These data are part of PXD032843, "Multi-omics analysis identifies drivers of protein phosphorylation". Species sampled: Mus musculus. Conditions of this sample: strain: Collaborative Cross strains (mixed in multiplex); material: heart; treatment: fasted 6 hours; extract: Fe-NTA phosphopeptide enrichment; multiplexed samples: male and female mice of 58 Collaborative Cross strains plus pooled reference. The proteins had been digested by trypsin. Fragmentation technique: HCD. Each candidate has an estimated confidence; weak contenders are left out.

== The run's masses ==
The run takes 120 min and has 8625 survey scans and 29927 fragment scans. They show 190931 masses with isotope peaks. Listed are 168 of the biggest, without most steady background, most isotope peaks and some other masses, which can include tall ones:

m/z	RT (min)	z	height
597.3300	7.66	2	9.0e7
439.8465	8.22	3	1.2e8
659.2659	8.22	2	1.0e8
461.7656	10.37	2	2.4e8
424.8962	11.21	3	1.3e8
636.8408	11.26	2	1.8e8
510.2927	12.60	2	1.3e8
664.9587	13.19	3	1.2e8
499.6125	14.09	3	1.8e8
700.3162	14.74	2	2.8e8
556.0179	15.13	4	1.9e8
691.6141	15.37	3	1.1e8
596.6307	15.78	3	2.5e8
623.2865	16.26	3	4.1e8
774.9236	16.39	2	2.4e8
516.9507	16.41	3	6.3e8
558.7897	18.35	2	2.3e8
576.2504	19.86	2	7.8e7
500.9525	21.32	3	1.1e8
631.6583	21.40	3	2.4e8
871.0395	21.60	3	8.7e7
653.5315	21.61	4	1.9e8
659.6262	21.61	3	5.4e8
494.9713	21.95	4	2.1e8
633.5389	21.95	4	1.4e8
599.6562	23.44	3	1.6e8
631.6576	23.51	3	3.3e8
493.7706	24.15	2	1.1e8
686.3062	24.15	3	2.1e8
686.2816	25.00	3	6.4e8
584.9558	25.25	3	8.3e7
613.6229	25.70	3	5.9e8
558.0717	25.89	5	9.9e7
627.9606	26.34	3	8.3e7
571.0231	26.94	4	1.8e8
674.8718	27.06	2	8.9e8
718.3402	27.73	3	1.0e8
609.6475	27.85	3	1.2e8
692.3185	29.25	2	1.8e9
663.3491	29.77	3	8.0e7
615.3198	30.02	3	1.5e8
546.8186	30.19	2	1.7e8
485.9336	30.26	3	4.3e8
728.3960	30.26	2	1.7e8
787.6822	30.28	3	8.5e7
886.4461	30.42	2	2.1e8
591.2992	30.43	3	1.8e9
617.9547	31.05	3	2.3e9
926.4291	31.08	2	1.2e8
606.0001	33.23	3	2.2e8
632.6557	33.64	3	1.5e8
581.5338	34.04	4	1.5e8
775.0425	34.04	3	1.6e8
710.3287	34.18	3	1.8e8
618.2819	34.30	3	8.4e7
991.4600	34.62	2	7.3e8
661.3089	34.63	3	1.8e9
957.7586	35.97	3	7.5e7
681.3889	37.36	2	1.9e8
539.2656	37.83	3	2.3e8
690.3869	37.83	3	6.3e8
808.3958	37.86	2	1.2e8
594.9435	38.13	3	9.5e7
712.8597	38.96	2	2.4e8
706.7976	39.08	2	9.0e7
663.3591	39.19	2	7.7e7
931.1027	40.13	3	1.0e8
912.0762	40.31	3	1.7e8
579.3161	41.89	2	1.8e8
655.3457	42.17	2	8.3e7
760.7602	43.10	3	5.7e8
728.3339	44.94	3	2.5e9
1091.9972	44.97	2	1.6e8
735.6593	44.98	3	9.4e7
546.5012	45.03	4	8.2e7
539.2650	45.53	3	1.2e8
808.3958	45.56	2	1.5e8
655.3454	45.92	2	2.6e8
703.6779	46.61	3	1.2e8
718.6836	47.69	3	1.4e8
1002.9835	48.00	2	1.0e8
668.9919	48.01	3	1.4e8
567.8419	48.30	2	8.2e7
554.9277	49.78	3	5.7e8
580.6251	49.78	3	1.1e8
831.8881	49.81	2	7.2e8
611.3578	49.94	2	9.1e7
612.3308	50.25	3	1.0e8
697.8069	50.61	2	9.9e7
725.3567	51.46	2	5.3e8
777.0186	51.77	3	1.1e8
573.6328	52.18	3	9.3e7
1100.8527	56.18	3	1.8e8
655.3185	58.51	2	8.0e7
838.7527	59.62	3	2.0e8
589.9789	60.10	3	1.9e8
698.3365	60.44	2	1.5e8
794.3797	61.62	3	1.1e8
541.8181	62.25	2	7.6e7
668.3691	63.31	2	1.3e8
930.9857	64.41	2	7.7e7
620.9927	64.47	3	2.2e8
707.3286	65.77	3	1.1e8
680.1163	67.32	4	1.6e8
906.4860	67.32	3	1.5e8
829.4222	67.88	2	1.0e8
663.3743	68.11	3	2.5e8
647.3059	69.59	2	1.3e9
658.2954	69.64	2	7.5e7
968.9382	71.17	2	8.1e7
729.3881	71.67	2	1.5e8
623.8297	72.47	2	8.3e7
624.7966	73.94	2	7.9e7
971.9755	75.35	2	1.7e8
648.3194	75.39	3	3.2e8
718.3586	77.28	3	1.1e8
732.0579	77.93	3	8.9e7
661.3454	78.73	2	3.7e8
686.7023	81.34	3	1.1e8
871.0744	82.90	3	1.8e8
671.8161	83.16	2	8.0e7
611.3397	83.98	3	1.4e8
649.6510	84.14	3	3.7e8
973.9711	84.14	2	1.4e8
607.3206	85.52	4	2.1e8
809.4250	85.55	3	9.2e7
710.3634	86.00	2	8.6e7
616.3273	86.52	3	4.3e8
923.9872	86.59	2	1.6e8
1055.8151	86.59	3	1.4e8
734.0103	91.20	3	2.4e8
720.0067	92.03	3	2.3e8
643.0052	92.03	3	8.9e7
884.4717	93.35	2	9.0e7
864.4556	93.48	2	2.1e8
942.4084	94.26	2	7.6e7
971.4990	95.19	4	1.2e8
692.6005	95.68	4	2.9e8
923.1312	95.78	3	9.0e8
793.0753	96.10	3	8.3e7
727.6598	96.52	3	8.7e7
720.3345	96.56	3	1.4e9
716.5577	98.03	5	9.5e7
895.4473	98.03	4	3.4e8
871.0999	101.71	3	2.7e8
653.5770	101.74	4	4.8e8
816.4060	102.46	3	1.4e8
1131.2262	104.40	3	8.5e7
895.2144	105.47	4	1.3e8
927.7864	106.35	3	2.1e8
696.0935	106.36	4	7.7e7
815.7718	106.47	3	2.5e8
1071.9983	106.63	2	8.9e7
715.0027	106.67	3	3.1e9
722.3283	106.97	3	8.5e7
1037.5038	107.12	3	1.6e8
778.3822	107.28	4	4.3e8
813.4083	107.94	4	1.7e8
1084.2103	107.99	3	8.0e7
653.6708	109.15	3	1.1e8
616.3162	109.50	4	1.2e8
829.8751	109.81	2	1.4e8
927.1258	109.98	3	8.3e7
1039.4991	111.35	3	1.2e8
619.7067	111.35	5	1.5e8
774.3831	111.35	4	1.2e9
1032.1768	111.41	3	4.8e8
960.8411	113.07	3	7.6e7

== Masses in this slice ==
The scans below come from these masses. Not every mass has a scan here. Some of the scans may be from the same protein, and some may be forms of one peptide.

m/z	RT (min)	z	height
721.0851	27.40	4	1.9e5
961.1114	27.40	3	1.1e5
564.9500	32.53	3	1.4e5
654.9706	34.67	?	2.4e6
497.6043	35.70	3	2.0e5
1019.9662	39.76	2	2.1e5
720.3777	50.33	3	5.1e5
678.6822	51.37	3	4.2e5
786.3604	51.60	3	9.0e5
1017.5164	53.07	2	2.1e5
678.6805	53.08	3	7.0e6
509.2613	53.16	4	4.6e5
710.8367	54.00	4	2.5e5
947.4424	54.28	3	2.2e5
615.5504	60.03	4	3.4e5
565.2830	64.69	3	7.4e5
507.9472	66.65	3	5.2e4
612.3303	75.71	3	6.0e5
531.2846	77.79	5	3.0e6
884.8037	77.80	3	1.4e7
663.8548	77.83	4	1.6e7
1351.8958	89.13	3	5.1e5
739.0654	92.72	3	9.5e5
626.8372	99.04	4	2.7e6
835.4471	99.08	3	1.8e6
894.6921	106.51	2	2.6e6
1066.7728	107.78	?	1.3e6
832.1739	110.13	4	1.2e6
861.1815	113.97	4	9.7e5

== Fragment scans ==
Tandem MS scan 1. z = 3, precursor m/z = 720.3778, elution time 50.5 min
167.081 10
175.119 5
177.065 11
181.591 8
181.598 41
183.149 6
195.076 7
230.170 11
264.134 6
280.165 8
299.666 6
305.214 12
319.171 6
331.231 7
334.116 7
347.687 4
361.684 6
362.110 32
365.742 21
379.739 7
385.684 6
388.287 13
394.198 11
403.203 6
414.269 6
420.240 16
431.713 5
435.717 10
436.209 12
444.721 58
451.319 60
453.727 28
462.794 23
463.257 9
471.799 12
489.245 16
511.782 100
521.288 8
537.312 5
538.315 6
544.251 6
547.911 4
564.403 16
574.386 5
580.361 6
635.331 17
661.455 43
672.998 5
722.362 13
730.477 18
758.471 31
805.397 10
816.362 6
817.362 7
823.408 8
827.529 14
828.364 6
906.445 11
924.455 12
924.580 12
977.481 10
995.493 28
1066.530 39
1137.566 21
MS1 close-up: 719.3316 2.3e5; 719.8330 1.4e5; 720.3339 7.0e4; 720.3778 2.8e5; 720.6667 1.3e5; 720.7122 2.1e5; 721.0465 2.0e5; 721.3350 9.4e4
Sequence: (+304.21)-DTNSTTAAAPPS(+79.97)PLK(+304.21)
Reliability: 99%
Lower-ranked matches: none close
Source protein: Ras-responsive element-binding protein 1 (Rreb1, Q3UH06)
Explained peaks: y1 = 451.319 | y2 = 564.403 | y3 = 661.455 | y3²⁺ = 331.231 | y5²⁺ = 463.257 | y6²⁺ = 511.782 | b1 = 420.240 | b2 = 521.288 | b3 = 635.331 | b4 = 722.362 | b5 = 823.408 | b6 = 924.455 | b7 = 995.493 | b8 = 1066.530 | b9 = 1137.566 | y4-H3PO4 = 730.477 | y4-H3PO4²⁺ = 365.742 | y5-H3PO4 = 827.529 | y5-H3PO4²⁺ = 414.269 | y6-H3PO4 = 924.580 | y6-H3PO4²⁺ = 462.794 | b5-H2O = 805.397 | b6-H2O = 906.445 | b7-H2O = 977.481 | PPS(+79.97) internal = 362.110 | tag ion = 305.214

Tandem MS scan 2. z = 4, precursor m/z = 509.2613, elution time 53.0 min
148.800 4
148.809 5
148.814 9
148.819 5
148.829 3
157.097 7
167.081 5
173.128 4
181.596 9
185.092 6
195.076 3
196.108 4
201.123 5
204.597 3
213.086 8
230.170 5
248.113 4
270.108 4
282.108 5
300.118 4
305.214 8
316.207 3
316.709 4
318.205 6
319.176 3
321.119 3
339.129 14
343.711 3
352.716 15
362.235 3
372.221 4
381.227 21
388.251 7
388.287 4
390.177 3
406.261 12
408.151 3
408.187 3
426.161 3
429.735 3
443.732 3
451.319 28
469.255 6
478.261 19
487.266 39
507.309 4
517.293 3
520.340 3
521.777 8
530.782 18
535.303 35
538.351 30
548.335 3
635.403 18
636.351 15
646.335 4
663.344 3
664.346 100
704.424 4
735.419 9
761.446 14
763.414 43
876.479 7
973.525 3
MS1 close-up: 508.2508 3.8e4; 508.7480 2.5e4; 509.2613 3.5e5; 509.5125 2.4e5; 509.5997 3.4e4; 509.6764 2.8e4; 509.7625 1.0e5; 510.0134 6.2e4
Sequence: (+304.21)-TEEVLSPDGS(+79.97)PSK(+304.21)
Reliability: 99%
Lower-ranked matches: none close
Source protein: Gamma-adducin (Add3, Q9QYB5)
Explained peaks: y1 = 451.319 | y2 = 538.351 | y3 = 635.403 | y3²⁺ = 318.205 | b1 = 406.261 | b2 = 535.303 | b3 = 664.346 | b4 = 763.414 | y2-H2O = 520.340 | y4-H3PO4 = 704.424 | y4-H3PO4²⁺ = 352.716 | y5-H3PO4 = 761.446 | y5-H3PO4²⁺ = 381.227 | y6-H3PO4 = 876.479 | y7-H3PO4 = 973.525 | y7-H3PO4²⁺ = 487.266 | y8-H3PO4²⁺ = 530.782 | b2-H2O = 517.293 | b3-H2O = 646.335 | a2 = 507.309 | a3 = 636.351 | a4 = 735.419 | SP-CO internal = 157.097 | SP-H2O internal = 167.081 | LS-CO internal = 173.128 | SP internal = 185.092 | LS internal = 201.123 | PD internal = 213.086 | PDG internal = 270.108 | SPD-H2O internal = 282.108 | SPD internal = 300.118 | tag ion = 305.214

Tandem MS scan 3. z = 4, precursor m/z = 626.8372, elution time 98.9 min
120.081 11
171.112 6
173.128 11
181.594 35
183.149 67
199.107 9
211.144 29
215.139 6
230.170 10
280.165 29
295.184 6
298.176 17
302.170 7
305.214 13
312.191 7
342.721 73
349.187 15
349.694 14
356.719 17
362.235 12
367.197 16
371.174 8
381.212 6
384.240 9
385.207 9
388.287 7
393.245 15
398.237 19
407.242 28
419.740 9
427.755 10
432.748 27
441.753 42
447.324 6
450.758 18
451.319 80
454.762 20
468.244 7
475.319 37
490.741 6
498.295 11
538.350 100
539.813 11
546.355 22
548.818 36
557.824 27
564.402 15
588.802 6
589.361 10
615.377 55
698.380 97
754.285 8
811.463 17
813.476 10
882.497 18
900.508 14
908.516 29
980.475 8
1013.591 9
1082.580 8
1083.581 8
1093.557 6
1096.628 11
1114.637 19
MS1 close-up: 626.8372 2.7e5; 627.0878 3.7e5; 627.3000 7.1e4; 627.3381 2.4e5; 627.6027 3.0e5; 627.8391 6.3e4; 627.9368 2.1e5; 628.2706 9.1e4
Sequence: (+304.21)-GLAS(+79.97)PTSITPISSPLC(+57.02)SK(+304.21)
Reliability: 99%
Lower-ranked matches: none close
Source protein: Supervillin (Svil, Q8K4L3)
Explained peaks: y1 = 451.319 | y2 = 538.350 | y3 = 698.380 | y3²⁺ = 349.694 | y4 = 811.463 | y5 = 908.516 | y5²⁺ = 454.762 | y7 = 1082.580 | b1 = 362.235 | b2 = 475.319 | b3 = 546.355 | b4-H3PO4 = 615.377 | b6-H3PO4 = 813.476 | b7-H3PO4 = 900.508 | b7-H2O = 980.475 | b8-H3PO4 = 1013.591 | b8-H2O = 1093.557 | b9-H3PO4 = 1114.637 | a2 = 447.324 | PT-CO internal = 171.112 | PI-CO internal = 183.149 | PT internal = 199.107 | PI internal = 211.144 | IT internal = 215.139 | PIS-H2O internal = 280.165 | PIS internal = 298.176 | TSI internal = 302.170 | ITP internal = 312.191 | PLC(+57.02) internal = 371.174 | PISS internal = 385.207 | tag ion = 305.214 | y7 M+1 = 1083.581

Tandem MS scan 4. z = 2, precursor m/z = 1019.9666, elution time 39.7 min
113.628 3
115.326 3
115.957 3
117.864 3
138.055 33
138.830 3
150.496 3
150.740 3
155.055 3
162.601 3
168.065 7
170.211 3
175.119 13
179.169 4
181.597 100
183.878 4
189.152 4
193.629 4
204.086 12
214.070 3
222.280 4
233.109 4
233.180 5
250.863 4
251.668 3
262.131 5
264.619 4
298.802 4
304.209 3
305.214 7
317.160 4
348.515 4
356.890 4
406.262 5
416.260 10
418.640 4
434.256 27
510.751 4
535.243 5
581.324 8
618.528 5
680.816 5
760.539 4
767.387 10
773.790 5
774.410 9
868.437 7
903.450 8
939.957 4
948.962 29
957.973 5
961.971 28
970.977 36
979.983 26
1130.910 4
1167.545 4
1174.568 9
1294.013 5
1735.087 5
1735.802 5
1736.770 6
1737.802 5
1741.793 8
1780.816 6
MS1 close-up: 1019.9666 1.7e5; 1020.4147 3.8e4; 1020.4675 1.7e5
Sequence: (+304.21)-EFGETTS(+79.97)EQTEVAAR
Reliability: 70%
Lower-ranked matches: (+304.21)-EFGETT(+79.97)SEQTEVAAR 30%
Too few site-determining ions to place the modification firmly.
Source protein: Supervillin (Svil, Q8K4L3)
Explained peaks, assuming the first: y1 = 175.119 | y4 = 416.260 | y7 = 774.410 | y8 = 903.450 | b1 = 434.256 | b2 = 581.324 | b4 = 767.387 | b5 = 868.437 | y11-H3PO4 = 1174.568 | y13-H3PO4²⁺ = 680.816 | b8-H3PO4 = 1167.545 | a1 = 406.262 | precursor-H3PO4²⁺ = 970.977 | tag ion = 305.214

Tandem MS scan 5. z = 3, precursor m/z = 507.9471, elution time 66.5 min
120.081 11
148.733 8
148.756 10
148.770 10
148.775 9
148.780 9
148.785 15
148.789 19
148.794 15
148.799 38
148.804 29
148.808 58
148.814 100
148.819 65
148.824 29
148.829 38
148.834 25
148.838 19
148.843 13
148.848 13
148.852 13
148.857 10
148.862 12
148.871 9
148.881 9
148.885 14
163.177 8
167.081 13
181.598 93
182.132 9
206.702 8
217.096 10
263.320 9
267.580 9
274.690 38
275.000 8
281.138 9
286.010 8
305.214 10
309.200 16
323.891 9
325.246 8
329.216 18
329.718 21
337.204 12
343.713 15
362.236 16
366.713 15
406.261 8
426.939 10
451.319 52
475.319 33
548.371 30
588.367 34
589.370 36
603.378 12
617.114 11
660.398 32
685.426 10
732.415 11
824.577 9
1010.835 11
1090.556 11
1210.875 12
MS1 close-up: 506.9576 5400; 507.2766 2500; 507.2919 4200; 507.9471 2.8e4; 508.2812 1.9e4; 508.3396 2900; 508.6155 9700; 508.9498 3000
Sequence: (+304.21)-GLQGFS(+79.97)PK(+304.21)
Reliability: 99%
Lower-ranked matches: none close
Source protein: Kinesin-like protein KIF15 (Kif15, Q6P9L6)
Explained peaks: y1 = 451.319 | y2 = 548.371 | y2²⁺ = 274.690 | b1 = 362.236 | b2 = 475.319 | b3 = 603.378 | b4 = 660.398 | y3-H3PO4²⁺ = 309.200 | imm(F) = 120.081 | tag ion = 305.214

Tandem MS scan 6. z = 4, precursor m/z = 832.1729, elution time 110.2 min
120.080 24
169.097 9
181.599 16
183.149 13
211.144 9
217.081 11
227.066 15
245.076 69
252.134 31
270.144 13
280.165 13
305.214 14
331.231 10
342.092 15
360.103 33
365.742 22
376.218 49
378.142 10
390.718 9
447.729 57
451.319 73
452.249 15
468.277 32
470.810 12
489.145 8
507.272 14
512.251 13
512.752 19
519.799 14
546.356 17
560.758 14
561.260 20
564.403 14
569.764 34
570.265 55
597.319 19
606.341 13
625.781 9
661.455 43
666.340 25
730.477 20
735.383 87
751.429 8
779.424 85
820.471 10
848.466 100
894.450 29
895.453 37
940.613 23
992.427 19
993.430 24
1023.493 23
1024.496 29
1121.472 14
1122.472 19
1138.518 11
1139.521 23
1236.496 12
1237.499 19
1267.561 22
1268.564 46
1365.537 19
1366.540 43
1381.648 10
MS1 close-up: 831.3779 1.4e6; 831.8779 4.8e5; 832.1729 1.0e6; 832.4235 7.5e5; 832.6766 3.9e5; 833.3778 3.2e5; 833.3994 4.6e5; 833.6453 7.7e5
Sequence: (+304.21)-SDVEIPATVTAFSFEDDSAPLS(+79.97)PLK(+304.21) via the M+1 peak
Reliability: 90%
Lower-ranked matches: none close
Source protein: Gamma-adducin (Add3, Q9QYB5)
Explained peaks: y1 = 451.319 | y2 = 564.403 | y3 = 661.455 | y3²⁺ = 331.231 | y6²⁺ = 519.799 | b2 = 507.272 | b3 = 606.341 | b4 = 735.383 | b5 = 848.466 | y4-H3PO4 = 730.477 | y4-H3PO4²⁺ = 365.742 | y6-H3PO4 = 940.613 | y6-H3PO4²⁺ = 470.810 | a5 = 820.471 | PAT-H2O internal = 252.134 | PAT internal = 270.144 | EDD-H2O internal = 342.092 | EDD internal = 360.103 | PLS(+79.97) internal = 378.142 | imm(F) = 120.080 | tag ion = 305.214

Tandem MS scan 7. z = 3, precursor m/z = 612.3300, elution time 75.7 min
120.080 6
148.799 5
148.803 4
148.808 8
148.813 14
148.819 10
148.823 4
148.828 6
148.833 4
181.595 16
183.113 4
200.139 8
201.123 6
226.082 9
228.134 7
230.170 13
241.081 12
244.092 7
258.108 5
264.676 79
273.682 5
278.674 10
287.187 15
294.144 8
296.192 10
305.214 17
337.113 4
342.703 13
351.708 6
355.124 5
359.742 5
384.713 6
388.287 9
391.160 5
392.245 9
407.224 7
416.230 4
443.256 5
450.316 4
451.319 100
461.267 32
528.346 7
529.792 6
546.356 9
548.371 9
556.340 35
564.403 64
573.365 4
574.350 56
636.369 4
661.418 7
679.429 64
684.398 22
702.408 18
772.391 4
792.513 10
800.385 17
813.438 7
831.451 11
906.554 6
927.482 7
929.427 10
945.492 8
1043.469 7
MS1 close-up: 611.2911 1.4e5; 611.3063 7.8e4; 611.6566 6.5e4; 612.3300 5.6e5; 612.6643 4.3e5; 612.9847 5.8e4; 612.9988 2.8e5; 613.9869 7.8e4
Sequence: (+304.21)-SS(+79.97)LQENLDLK(+304.21)
Reliability: 98%
Lower-ranked matches: none close
Source protein: Supervillin (Svil, Q8K4L3)
Explained peaks: y1 = 451.319 | y2 = 564.403 | y3 = 679.429 | y4 = 792.513 | y5 = 906.554 | b1 = 392.245 | b4 = 800.385 | b5 = 929.427 | b6 = 1043.469 | y3-H2O = 661.418 | b2-H3PO4 = 461.267 | b3-H3PO4 = 574.350 | b4-H3PO4 = 702.408 | b5-H3PO4 = 831.451 | b6-H3PO4 = 945.492 | a4 = 772.391 | NL-CO internal = 200.139 | EN-H2O internal = 226.082 | NL internal = 228.134 | EN internal = 244.092 | QE internal = 258.108 | tag ion = 305.214

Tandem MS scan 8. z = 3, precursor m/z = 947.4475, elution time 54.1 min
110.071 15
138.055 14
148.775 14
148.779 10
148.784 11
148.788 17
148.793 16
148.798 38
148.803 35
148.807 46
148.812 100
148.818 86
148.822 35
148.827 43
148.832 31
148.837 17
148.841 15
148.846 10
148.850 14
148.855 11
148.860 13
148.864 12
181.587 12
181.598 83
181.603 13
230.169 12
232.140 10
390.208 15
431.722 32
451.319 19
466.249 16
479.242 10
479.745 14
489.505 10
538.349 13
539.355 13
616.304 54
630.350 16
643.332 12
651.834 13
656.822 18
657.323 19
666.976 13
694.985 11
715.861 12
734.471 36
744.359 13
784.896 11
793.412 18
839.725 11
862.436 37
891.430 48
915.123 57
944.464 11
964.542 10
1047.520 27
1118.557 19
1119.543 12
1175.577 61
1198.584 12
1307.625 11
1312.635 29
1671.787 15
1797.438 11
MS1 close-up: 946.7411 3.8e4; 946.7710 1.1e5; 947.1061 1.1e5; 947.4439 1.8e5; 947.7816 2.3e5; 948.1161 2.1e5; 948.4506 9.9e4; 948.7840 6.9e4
Sequence: (+304.21)-THSYS(+79.97)PLETQHGAGVFQPESAGR
Reliability: 98%
Lower-ranked matches: none close
Source protein: Dystonin (Dst, Q91ZU6)
Explained peaks: y2 = 232.140 | y4 = 390.208 | y6 = 616.304 | y7 = 744.359 | y8 = 891.430 | y10 = 1047.520 | y11 = 1118.557 | y12 = 1175.577 | y13 = 1312.635 | y13²⁺ = 656.822 | b3 = 630.350 | b4 = 793.412 | b5-H3PO4 = 862.436 | b5-H3PO4²⁺ = 431.722 | b9-H3PO4²⁺ = 651.834 | b10-H3PO4²⁺ = 715.861 | imm(H) = 110.071 | y13²⁺ M+1 = 657.323

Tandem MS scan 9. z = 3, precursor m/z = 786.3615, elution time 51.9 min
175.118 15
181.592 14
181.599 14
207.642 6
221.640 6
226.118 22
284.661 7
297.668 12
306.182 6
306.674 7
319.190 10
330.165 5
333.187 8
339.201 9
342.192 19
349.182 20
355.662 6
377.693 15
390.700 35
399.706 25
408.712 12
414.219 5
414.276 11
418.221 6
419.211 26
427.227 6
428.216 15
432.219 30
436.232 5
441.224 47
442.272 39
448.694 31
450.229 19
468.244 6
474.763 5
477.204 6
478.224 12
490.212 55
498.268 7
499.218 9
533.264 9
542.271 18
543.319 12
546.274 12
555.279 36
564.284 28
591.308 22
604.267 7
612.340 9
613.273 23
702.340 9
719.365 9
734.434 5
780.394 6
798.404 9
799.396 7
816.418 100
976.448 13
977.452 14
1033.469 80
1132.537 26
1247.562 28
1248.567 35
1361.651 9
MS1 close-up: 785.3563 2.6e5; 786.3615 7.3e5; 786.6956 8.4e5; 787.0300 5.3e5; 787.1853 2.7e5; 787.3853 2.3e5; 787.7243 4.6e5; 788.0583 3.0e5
Sequence: (+304.21)-HTS(+79.97)ADTLDVGC(+57.02)PQLESSR
Reliability: 98%
Lower-ranked matches: none close
Source protein: Dystonin (Dst, Q91ZU6)
Explained peaks: y1 = 175.118 | y3 = 349.182 | y4 = 478.224 | y5 = 591.308 | y6 = 719.365 | y7 = 816.418 | y7²⁺ = 408.712 | y8 = 976.448 | y9 = 1033.469 | y10 = 1132.537 | y11 = 1247.562 | b1 = 442.272 | b1²⁺ = 221.640 | b2 = 543.319 | b3²⁺ = 355.662 | b5²⁺ = 448.694 | b6²⁺ = 499.218 | b8²⁺ = 613.273 | y6-NH3 = 702.340 | y7-NH3 = 799.396 | b3-H3PO4 = 612.340 | b3-H3PO4²⁺ = 306.674 | b4-H3PO4²⁺ = 342.192 | b5-H3PO4 = 798.404 | b5-H3PO4²⁺ = 399.706 | b6-H3PO4²⁺ = 450.229 | b6-H2O²⁺ = 490.212 | b8-H3PO4²⁺ = 564.284 | b8-H2O²⁺ = 604.267 | a1 = 414.276 | PQ internal = 226.118 | DTL internal = 330.165 | PQL internal = 339.201 | PQLE internal = 468.244 | PQLES internal = 555.279 | y8 M+1 = 977.452 | y11 M+1 = 1248.567

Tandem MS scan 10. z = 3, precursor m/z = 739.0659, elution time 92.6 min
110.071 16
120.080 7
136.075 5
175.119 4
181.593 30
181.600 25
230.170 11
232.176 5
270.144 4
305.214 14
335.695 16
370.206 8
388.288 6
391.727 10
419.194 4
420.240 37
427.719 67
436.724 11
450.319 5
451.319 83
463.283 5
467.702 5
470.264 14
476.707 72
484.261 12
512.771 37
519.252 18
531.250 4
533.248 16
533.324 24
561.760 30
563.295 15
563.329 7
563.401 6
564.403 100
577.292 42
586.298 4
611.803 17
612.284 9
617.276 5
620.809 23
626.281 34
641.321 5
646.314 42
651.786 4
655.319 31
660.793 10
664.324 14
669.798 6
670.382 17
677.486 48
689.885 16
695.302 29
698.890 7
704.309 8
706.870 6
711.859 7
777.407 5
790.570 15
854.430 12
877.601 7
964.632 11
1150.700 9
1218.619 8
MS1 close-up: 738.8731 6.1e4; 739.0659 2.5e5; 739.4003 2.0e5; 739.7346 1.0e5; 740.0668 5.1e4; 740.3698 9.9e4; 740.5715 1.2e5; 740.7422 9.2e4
Sequence: (+304.21)-DLHS(+79.97)DLGESSLILK(+304.21)
Reliability: 99%
Lower-ranked matches: none close
Source protein: Activin receptor type-1-like (Acvrl1, Q61288)
Explained peaks: y1 = 451.319 | y2 = 564.403 | y3 = 677.486 | y4 = 790.570 | y5 = 877.601 | y6 = 964.632 | y8 = 1150.700 | b1 = 420.240 | b2 = 533.324 | b3 = 670.382 | b3²⁺ = 335.695 | b4²⁺ = 419.194 | b5²⁺ = 476.707 | b6²⁺ = 533.248 | b7²⁺ = 561.760 | b8²⁺ = 626.281 | b9²⁺ = 669.798 | b4-H3PO4²⁺ = 370.206 | b5-H3PO4 = 854.430 | b5-H3PO4²⁺ = 427.719 | b5-H2O²⁺ = 467.702 | b6-H3PO4²⁺ = 484.261 | b7-H3PO4²⁺ = 512.771 | b8-H3PO4²⁺ = 577.292 | b8-H2O²⁺ = 617.276 | b9-H3PO4²⁺ = 620.809 | b9-H2O²⁺ = 660.793 | b10-H3PO4²⁺ = 664.324 | b10-H2O²⁺ = 704.309 | b12-H3PO4²⁺ = 777.407 | imm(H) = 110.071 | tag ion = 305.214

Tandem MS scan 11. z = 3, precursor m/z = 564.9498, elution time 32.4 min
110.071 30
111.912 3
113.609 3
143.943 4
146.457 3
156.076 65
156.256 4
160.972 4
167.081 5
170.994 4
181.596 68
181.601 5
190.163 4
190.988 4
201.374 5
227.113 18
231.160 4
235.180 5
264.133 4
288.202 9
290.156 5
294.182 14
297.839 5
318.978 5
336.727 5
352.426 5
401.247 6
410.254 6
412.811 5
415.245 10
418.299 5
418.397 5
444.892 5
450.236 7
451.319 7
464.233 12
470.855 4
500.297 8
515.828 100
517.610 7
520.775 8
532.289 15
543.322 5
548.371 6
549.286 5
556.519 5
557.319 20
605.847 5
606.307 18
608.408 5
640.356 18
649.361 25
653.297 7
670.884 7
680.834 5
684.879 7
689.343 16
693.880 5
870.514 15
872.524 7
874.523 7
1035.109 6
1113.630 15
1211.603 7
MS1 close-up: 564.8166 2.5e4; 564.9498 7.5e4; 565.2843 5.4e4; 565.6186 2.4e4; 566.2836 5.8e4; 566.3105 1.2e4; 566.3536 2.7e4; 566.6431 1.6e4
Sequence: (+304.21)-RGS(+79.97)LELGNPSAAH
Reliability: 99%
Lower-ranked matches: none close
Source protein: Supervillin (Svil, Q8K4L3)
Explained peaks: y1 = 156.076 | y2 = 227.113 | y7 = 653.297 | b1²⁺ = 231.160 | b5²⁺ = 464.233 | b6²⁺ = 520.775 | b7²⁺ = 549.286 | b8 = 1211.603 | b8²⁺ = 606.307 | b3-H3PO4²⁺ = 294.182 | b5-H3PO4²⁺ = 415.245 | b7-H3PO4²⁺ = 500.297 | b8-H3PO4 = 1113.630 | b8-H3PO4²⁺ = 557.319 | b9-H3PO4²⁺ = 605.847 | b10-H3PO4²⁺ = 649.361 | b10-H2O²⁺ = 689.343 | b11-H3PO4²⁺ = 684.879 | precursor-H3PO4³⁺ = 532.289 | imm(H) = 110.071

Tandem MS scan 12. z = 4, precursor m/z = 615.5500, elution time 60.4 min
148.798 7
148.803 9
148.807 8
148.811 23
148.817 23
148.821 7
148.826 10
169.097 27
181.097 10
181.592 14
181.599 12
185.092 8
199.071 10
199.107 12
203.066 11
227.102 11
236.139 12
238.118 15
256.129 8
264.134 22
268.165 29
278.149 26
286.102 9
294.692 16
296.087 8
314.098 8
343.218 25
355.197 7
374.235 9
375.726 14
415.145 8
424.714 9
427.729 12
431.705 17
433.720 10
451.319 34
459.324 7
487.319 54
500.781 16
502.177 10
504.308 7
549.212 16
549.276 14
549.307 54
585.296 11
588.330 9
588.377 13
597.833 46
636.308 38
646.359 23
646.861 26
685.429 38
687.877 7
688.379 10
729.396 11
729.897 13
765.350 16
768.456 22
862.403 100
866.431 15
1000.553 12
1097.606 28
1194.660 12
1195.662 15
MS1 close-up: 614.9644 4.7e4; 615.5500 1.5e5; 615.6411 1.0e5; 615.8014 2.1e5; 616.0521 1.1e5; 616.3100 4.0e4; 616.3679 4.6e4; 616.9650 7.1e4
Sequence: (+42.01)-SSDTSPAVVTT(+79.97)PPPPSMPHK(+304.21)
Reliability: 45%
Lower-ranked matches: (+42.01)-SS(+79.97)DTSPAVVTTPPPPSMPHK(+304.21) 15%; (+42.01)-S(+79.97)SDTSPAVVTTPPPPSMPHK(+304.21) 15%; (+42.01)-SSDTS(+79.97)PAVVTTPPPPSMPHK(+304.21) 10%
Too few site-determining ions to place the modification firmly.
Source protein: Gamma-adducin (Add3, Q9QYB5)
Explained peaks, assuming the first: y1 = 451.319 | y2 = 588.377 | y2²⁺ = 294.692 | y3 = 685.429 | y3²⁺ = 343.218 | y6 = 1000.553 | y6²⁺ = 500.781 | y7 = 1097.606 | y7²⁺ = 549.307 | y8 = 1194.660 | y8²⁺ = 597.833 | y9²⁺ = 646.359 | y10-H3PO4²⁺ = 687.877 | b2-H2O = 199.071 | b3-H2O = 314.098 | b4-H2O = 415.145 | b5-H2O = 502.177 | SPA-H2O internal = 238.118 | SPA internal = 256.129 | PAV internal = 268.165 | SPAV internal = 355.197 | y9²⁺ M+1 = 646.861 | y10-H3PO4²⁺ M+1 = 688.379 | y8 M+1 = 1195.662

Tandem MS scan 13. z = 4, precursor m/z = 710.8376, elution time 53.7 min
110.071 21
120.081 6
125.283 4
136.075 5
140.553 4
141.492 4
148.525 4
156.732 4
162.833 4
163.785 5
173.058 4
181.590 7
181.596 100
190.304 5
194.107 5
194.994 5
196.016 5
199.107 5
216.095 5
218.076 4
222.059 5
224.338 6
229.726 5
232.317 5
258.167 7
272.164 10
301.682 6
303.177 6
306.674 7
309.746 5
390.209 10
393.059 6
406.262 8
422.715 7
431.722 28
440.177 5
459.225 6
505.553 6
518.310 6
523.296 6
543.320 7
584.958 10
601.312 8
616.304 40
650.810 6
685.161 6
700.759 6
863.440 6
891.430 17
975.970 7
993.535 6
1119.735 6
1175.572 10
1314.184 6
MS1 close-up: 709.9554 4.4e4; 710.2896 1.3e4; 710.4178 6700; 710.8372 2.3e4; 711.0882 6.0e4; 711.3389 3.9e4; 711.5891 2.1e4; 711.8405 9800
The same neutral mass as scan 8, at another charge and at about the same time. A modification may sit on another residue here, which would move the fragments between the two sites. Shared peaks include that scan's y4, y6, y8 and y12.
Sequence: (+304.21)-THS(+79.97)YSPLETQHGAGVFQPESAGR
Reliability: 65%
Lower-ranked matches: (+304.21)-THSYS(+79.97)PLETQHGAGVFQPESAGR 25%
Too few site-determining ions to place the modification firmly.
Source protein: Dystonin (Dst, Q91ZU6)
Explained peaks, assuming the first: y3 = 303.177 | y4 = 390.209 | y6 = 616.304 | y8 = 891.430 | y12 = 1175.572 | b1 = 406.262 | b2 = 543.320 | b2²⁺ = 272.164 | y19-NH3²⁺ = 975.970 | b3-H3PO4²⁺ = 306.674 | b5-H3PO4²⁺ = 431.722 | b8-H3PO4²⁺ = 601.312 | SAG internal = 216.095 | imm(H) = 110.071 | imm(F) = 120.081 | imm(Y) = 136.075

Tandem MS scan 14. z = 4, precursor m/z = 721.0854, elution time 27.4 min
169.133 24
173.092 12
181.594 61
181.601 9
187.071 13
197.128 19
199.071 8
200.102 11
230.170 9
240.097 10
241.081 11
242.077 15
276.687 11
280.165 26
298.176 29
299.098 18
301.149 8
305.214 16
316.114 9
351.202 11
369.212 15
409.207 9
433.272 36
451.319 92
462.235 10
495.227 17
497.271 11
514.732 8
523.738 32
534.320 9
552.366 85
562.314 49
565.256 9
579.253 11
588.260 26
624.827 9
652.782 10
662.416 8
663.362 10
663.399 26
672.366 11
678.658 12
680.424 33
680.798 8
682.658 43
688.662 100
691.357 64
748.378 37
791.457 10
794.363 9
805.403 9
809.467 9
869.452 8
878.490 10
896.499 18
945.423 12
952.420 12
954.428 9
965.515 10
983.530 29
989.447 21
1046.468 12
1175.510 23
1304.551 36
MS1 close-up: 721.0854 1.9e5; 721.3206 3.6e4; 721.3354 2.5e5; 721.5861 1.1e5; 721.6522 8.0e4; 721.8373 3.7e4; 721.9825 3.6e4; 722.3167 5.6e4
Sequence: (+304.21)-QEEGGS(+79.97)DGEEPVTAQSSEQTK(+304.21)
Reliability: 99%
Lower-ranked matches: none close
Source protein: Dystonin (Dst, Q91ZU6)
Explained peaks: y1 = 451.319 | y2 = 552.366 | y2²⁺ = 276.687 | y3 = 680.424 | y4 = 809.467 | y5 = 896.499 | y6 = 983.530 | b1 = 433.272 | b2 = 562.314 | b3 = 691.357 | b4 = 748.378 | b5 = 805.403 | y3-H2O = 662.416 | y3-NH3 = 663.399 | y4-H2O = 791.457 | y5-H2O = 878.490 | y6-H2O = 965.515 | b7-H3PO4 = 989.447 | b8-H3PO4 = 1046.468 | b9-H3PO4 = 1175.510 | b10-H3PO4 = 1304.551 | a2 = 534.320 | a3 = 663.362 | PV-CO internal = 169.133 | TA internal = 173.092 | EG internal = 187.071 | PV internal = 197.128 | AQ internal = 200.102 | PVT-H2O internal = 280.165 | PVT internal = 298.176 | TAQ internal = 301.149 | EEG internal = 316.114 | PVTA internal = 369.212 | PVTAQ internal = 497.271 | tag ion = 305.214

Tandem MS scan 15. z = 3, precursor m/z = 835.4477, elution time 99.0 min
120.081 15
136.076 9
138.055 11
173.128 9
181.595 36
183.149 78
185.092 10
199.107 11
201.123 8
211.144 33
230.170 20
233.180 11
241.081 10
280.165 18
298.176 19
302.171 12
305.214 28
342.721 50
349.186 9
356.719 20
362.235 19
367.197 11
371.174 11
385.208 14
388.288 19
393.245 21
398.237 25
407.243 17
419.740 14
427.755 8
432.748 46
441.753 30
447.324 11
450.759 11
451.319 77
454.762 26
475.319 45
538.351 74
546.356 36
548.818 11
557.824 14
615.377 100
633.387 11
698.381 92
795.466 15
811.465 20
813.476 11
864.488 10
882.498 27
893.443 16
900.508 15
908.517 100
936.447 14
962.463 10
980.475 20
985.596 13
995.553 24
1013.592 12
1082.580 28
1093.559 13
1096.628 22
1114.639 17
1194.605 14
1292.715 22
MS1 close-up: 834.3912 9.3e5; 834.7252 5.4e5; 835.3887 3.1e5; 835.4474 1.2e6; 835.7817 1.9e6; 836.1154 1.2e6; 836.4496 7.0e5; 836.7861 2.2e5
The same neutral mass as scan 3, at another charge and at about the same time. Recurring here: that scan's b3, y1, y2, y3, y4, y5, y5²⁺ and y7.
Sequence: (+304.21)-GLAS(+79.97)PTSITPISSPLC(+57.02)SK(+304.21)
Reliability: 98%
Lower-ranked matches: none close
Source protein: Supervillin (Svil, Q8K4L3)
Explained peaks: y1 = 451.319 | y2 = 538.351 | y3 = 698.381 | y4 = 811.465 | y5 = 908.517 | y5²⁺ = 454.762 | y6 = 995.553 | y7 = 1082.580 | y9 = 1292.715 | b1 = 362.235 | b2 = 475.319 | b3 = 546.356 | b4-H3PO4 = 615.377 | b6-H3PO4 = 813.476 | b6-H2O = 893.443 | b7-H3PO4 = 900.508 | b7-H2O = 980.475 | b8-H3PO4 = 1013.592 | b8-H2O = 1093.559 | b9-H3PO4 = 1114.639 | b9-H2O = 1194.605 | a2 = 447.324 | SI-CO internal = 173.128 | PI-CO internal = 183.149 | SP internal = 185.092 | PT internal = 199.107 | SI internal = 201.123 | PI internal = 211.144 | PIS-H2O internal = 280.165 | PIS internal = 298.176 | TSI internal = 302.171 | PLC(+57.02) internal = 371.174 | PISS internal = 385.208 | tag ion = 305.214

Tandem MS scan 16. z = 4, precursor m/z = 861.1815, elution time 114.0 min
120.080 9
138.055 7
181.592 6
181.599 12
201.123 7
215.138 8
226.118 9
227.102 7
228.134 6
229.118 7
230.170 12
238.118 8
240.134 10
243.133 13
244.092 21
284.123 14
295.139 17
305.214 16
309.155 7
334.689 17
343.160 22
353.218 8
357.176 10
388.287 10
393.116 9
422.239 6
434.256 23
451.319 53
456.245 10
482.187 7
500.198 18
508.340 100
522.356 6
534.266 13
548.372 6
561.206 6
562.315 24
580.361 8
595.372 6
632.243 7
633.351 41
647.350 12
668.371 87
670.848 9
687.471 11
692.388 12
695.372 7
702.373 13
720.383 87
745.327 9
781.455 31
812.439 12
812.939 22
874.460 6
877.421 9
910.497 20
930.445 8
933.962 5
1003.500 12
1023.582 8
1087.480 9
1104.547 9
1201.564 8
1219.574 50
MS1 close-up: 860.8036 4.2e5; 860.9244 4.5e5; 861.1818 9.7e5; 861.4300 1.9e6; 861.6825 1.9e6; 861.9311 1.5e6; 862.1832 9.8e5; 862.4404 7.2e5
Sequence: (+304.21)-EQASPGETDPQS(+79.97)PAAIVQDLLELC(+57.02)GK(+304.21)
Reliability: 99%
Lower-ranked matches: none close
Source protein: Ras-responsive element-binding protein 1 (Rreb1, Q3UH06)
Explained peaks: y1 = 451.319 | y2 = 508.340 | y3 = 668.371 | y3²⁺ = 334.689 | y4 = 781.455 | y5 = 910.497 | y6 = 1023.582 | b1 = 434.256 | b2 = 562.315 | b3 = 633.351 | b4 = 720.383 | b6 = 874.460 | b7 = 1003.500 | b8 = 1104.547 | b9 = 1219.574 | b4-H2O = 702.373 | b9-H2O = 1201.564 | a4 = 692.388 | DL-CO internal = 201.123 | LE-CO internal = 215.138 | PQ internal = 226.118 | VQ internal = 228.134 | DL internal = 229.118 | PAA internal = 240.134 | LE internal = 243.133 | QD internal = 244.092 | PGE internal = 284.123 | VQD internal = 343.160 | PAAI internal = 353.218 | QDL internal = 357.176 | PQS(+79.97) internal = 393.116 | IVQD internal = 456.245 | PGETD internal = 500.198 | PQS(+79.97)PA internal = 561.206 | PQS(+79.97)PAA internal = 632.243 | tag ion = 305.214

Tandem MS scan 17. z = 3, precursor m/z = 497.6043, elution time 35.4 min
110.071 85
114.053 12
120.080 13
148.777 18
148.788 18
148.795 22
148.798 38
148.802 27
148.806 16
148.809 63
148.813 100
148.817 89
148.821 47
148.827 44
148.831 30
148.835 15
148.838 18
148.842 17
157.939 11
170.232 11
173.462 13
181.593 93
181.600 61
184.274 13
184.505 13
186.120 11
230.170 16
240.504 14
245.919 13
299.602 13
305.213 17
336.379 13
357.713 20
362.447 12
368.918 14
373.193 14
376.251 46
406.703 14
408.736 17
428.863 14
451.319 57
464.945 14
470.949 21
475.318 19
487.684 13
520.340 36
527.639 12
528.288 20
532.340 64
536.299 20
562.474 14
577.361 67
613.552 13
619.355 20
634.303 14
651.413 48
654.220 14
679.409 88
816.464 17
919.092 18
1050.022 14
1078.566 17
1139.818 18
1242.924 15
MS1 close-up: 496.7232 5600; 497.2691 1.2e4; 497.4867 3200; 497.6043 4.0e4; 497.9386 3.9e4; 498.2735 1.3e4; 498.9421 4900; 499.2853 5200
Sequence: (+304.21)-AVGFHGS(+79.97)K(+304.21)
Reliability: 99%
Lower-ranked matches: none close
Source protein: U5 small nuclear ribonucleoprotein TSSC4 (Tssc4, Q9JHE7)
Explained peaks: y1 = 451.319 | y4²⁺ = 406.703 | b1 = 376.251 | b2 = 475.318 | b3 = 532.340 | b4 = 679.409 | b5 = 816.464 | b5²⁺ = 408.736 | y2-H3PO4 = 520.340 | y3-H3PO4 = 577.361 | y4-H3PO4²⁺ = 357.713 | a4 = 651.413 | precursor-H3PO4³⁺ = 464.945 | imm(H) = 110.071 | imm(F) = 120.080 | tag ion = 305.213

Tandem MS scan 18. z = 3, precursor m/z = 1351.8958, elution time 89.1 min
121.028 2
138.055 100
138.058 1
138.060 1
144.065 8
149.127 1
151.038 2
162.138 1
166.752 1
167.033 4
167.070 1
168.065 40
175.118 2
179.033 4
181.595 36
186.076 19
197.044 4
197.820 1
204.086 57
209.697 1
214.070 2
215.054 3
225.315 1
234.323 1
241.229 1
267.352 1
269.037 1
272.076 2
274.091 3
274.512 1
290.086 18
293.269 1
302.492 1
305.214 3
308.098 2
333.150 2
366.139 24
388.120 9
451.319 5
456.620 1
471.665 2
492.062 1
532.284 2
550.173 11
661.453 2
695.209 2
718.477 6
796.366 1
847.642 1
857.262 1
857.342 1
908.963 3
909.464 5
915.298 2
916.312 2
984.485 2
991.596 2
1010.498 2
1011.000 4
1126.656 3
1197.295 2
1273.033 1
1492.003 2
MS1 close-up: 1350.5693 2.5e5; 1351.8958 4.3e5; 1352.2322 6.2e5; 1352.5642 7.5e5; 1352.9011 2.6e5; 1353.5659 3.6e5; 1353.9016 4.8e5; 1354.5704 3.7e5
Sequence: unidentified

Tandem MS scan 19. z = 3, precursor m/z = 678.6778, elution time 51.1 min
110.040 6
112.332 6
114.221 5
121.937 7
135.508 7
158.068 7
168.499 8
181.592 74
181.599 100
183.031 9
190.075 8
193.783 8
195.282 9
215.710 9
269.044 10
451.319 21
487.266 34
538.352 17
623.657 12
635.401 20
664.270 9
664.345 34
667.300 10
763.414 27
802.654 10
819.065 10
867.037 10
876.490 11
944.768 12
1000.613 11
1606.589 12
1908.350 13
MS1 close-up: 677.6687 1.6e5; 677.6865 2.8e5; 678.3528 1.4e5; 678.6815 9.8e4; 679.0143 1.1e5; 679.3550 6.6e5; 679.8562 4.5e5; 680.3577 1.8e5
Same neutral mass as scan 2, in a different charge state, but 2 min earlier. Recurring here: scan 2's b3, b4, y1, y2 and y3.
Sequence: (+304.21)-TEEVLSPDGS(+79.97)PSK(+304.21)
Reliability: 85%
Lower-ranked matches: (+304.21)-TEEVLS(+79.97)PDGSPSK(+304.21) 10%
Too few site-determining ions to place the modification firmly.
Source protein: Gamma-adducin (Add3, Q9QYB5)
Explained peaks, assuming the first: y1 = 451.319 | y2 = 538.352 | y3 = 635.401 | b3 = 664.345 | b4 = 763.414 | b5 = 876.490 | y7-H3PO4²⁺ = 487.266

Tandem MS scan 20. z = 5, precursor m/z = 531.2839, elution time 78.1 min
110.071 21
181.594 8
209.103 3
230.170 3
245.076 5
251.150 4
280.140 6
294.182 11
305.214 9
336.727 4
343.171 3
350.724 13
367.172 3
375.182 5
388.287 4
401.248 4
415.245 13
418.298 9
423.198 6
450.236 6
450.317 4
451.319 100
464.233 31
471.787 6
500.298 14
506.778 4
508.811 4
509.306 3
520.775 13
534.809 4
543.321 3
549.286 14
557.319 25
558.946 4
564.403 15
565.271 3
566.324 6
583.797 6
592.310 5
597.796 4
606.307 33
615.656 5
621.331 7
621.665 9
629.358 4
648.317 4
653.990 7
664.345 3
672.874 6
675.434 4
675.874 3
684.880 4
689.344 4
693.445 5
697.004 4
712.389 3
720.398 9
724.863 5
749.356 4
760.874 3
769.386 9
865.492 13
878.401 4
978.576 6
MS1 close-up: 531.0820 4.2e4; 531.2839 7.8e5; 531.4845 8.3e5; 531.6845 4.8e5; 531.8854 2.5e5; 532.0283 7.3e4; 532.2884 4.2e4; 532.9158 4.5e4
Compared with scan 11, this peptide measures about 959.56 Da heavier. Recurring here: that scan's b5²⁺, b6²⁺, b7²⁺ and b8²⁺.
Sequence: (+304.21)-RGS(+79.97)LELGNPSAAHLGDELK(+304.21)
Reliability: 99%
Lower-ranked matches: none close
Source protein: Supervillin (Svil, Q8K4L3)
Explained peaks: y1 = 451.319 | y2 = 564.403 | y3 = 693.445 | y5 = 865.492 | y6 = 978.576 | y9²⁺ = 629.358 | y10²⁺ = 672.874 | b3²⁺ = 343.171 | b5²⁺ = 464.233 | b6²⁺ = 520.775 | b7²⁺ = 549.286 | b8²⁺ = 606.307 | b12²⁺ = 769.386 | b13³⁺ = 558.946 | b16³⁺ = 653.990 | b17³⁺ = 697.004 | y3-H2O = 675.434 | y11-H2O²⁺ = 712.389 | b3-H3PO4²⁺ = 294.182 | b4-H3PO4²⁺ = 350.724 | b5-H3PO4²⁺ = 415.245 | b6-H3PO4²⁺ = 471.787 | b7-H3PO4²⁺ = 500.298 | b8-H3PO4²⁺ = 557.319 | b8-NH3²⁺ = 597.796 | b10-H2O²⁺ = 689.344 | b11-H3PO4²⁺ = 684.880 | b11-H2O²⁺ = 724.863 | b12-H3PO4²⁺ = 720.398 | b12-NH3²⁺ = 760.874 | AH internal = 209.103 | DE internal = 245.076 | HL internal = 251.150 | AAH internal = 280.140 | SAAH internal = 367.172 | HLGD internal = 423.198 | imm(H) = 110.071 | tag ion = 305.214

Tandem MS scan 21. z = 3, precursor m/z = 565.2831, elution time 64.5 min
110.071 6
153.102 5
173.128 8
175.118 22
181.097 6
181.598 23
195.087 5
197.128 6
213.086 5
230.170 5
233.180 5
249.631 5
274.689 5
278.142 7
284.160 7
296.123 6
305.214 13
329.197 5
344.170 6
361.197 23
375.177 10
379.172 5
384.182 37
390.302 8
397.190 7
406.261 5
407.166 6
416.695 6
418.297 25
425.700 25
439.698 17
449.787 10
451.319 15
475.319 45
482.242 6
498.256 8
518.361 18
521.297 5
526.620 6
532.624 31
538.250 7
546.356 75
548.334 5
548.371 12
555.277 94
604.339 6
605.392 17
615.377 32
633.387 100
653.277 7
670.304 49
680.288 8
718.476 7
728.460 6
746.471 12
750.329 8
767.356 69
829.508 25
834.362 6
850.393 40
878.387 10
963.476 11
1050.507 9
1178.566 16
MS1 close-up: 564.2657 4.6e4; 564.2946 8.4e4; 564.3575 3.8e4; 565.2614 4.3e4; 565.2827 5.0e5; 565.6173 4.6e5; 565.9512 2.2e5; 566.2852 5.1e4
Sequence: (+304.21)-LGASLT(+79.97)PDGHWR
Reliability: 99%
Lower-ranked matches: none close
Source protein: Dystonin (Dst, Q91ZU6)
Explained peaks: y1 = 175.118 | y2 = 361.197 | y3 = 498.256 | y3²⁺ = 249.631 | y4 = 555.277 | y4²⁺ = 278.142 | y5 = 670.304 | y6 = 767.356 | y6²⁺ = 384.182 | b1 = 418.297 | b2 = 475.319 | b3 = 546.356 | b4 = 633.387 | b5 = 746.471 | y2-NH3 = 344.170 | y4-NH3 = 538.250 | y5-NH3 = 653.277 | y6-NH3 = 750.329 | y6-H2O²⁺ = 375.177 | y7-H3PO4 = 850.393 | y7-H3PO4²⁺ = 425.700 | y8-H3PO4 = 963.476 | y8-H3PO4²⁺ = 482.242 | y9-H3PO4 = 1050.507 | b4-H2O = 615.377 | b5-H2O = 728.460 | b6-H3PO4 = 829.508 | b9-H2O = 1178.566 | a1 = 390.302 | a3 = 518.361 | a4 = 605.392 | a5 = 718.476 | precursor-H3PO4³⁺ = 532.624 | GH internal = 195.087 | PD internal = 213.086 | PDGH internal = 407.166 | imm(H) = 110.071 | tag ion = 305.214

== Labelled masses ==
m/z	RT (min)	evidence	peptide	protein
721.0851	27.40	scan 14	(+304.21)-QEEGGS(+79.97)DGEEPVTAQSSEQTK(+304.21)	Dst
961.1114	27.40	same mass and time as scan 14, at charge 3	(+304.21)-QEEGGS(+79.97)DGEEPVTAQSSEQTK(+304.21)	Dst
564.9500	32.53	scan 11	(+304.21)-RGS(+79.97)LELGNPSAAH	Svil
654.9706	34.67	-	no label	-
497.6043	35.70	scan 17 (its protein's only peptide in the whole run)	(+304.21)-AVGFHGS(+79.97)K(+304.21)	Tssc4 (rests on one peptide)
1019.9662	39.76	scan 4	(+304.21)-EFGETTS(+79.97)EQTEVAAR (site uncertain)	Svil
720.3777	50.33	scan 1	(+304.21)-DTNSTTAAAPPS(+79.97)PLK(+304.21)	Rreb1
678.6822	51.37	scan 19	(+304.21)-TEEVLSPDGS(+79.97)PSK(+304.21) (site uncertain)	Add3
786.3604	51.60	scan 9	(+304.21)-HTS(+79.97)ADTLDVGC(+57.02)PQLESSR	Dst
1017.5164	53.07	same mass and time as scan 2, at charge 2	(+304.21)-TEEVLSPDGS(+79.97)PSK(+304.21)	Add3
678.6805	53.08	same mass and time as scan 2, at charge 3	(+304.21)-TEEVLSPDGS(+79.97)PSK(+304.21)	Add3
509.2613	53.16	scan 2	(+304.21)-TEEVLSPDGS(+79.97)PSK(+304.21)	Add3
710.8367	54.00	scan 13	(+304.21)-THS(+79.97)YSPLETQHGAGVFQPESAGR (site uncertain)	Dst
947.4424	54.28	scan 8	(+304.21)-THSYS(+79.97)PLETQHGAGVFQPESAGR	Dst
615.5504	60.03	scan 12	(+42.01)-SSDTSPAVVTT(+79.97)PPPPSMPHK(+304.21) (site uncertain)	Add3
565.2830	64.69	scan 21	(+304.21)-LGASLT(+79.97)PDGHWR	Dst
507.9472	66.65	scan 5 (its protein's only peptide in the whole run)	(+304.21)-GLQGFS(+79.97)PK(+304.21)	Kif15 (rests on one peptide)
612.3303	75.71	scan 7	(+304.21)-SS(+79.97)LQENLDLK(+304.21)	Svil
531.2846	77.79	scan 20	(+304.21)-RGS(+79.97)LELGNPSAAHLGDELK(+304.21)	Svil
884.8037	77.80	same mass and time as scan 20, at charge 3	(+304.21)-RGS(+79.97)LELGNPSAAHLGDELK(+304.21)	Svil
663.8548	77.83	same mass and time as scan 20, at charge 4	(+304.21)-RGS(+79.97)LELGNPSAAHLGDELK(+304.21)	Svil
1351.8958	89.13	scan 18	no label	-
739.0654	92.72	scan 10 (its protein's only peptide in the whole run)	(+304.21)-DLHS(+79.97)DLGESSLILK(+304.21)	Acvrl1 (rests on one peptide)
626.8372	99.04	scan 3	(+304.21)-GLAS(+79.97)PTSITPISSPLC(+57.02)SK(+304.21)	Svil
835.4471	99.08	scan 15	(+304.21)-GLAS(+79.97)PTSITPISSPLC(+57.02)SK(+304.21)	Svil
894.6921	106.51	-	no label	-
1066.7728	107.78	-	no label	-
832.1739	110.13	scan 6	(+304.21)-SDVEIPATVTAFSFEDDSAPLS(+79.97)PLK(+304.21) via the M+1 peak	Add3
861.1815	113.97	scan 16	(+304.21)-EQASPGETDPQS(+79.97)PAAIVQDLLELC(+57.02)GK(+304.21)	Rreb1

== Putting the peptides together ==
- Scans 1 and 16: 2 peptides of Ras-responsive element-binding protein 1 (Rreb1, Q3UH06). These scans cover residues 150-164 and 1656-1681 of its 1700 residues.
- Scans 2, 6, 12 and 19: 3 peptides of Gamma-adducin (Add3, Q9QYB5). These scans cover residues 2-21, 402-426 and 668-680 of its 706 residues.
- Scans 3, 4, 7, 11, 15 and 20: 5 peptides of Supervillin (Svil, Q8K4L3). These scans cover residues 958-976, 983-992, 1014-1028 and 1178-1195 of its 2170 residues.
- Scans 8, 9, 13, 14 and 21: 4 peptides of Dystonin (Dst, Q91ZU6). These scans cover residues 1965-1985, 2516-2527, 2627-2649 and 3032-3049 of its 7393 residues.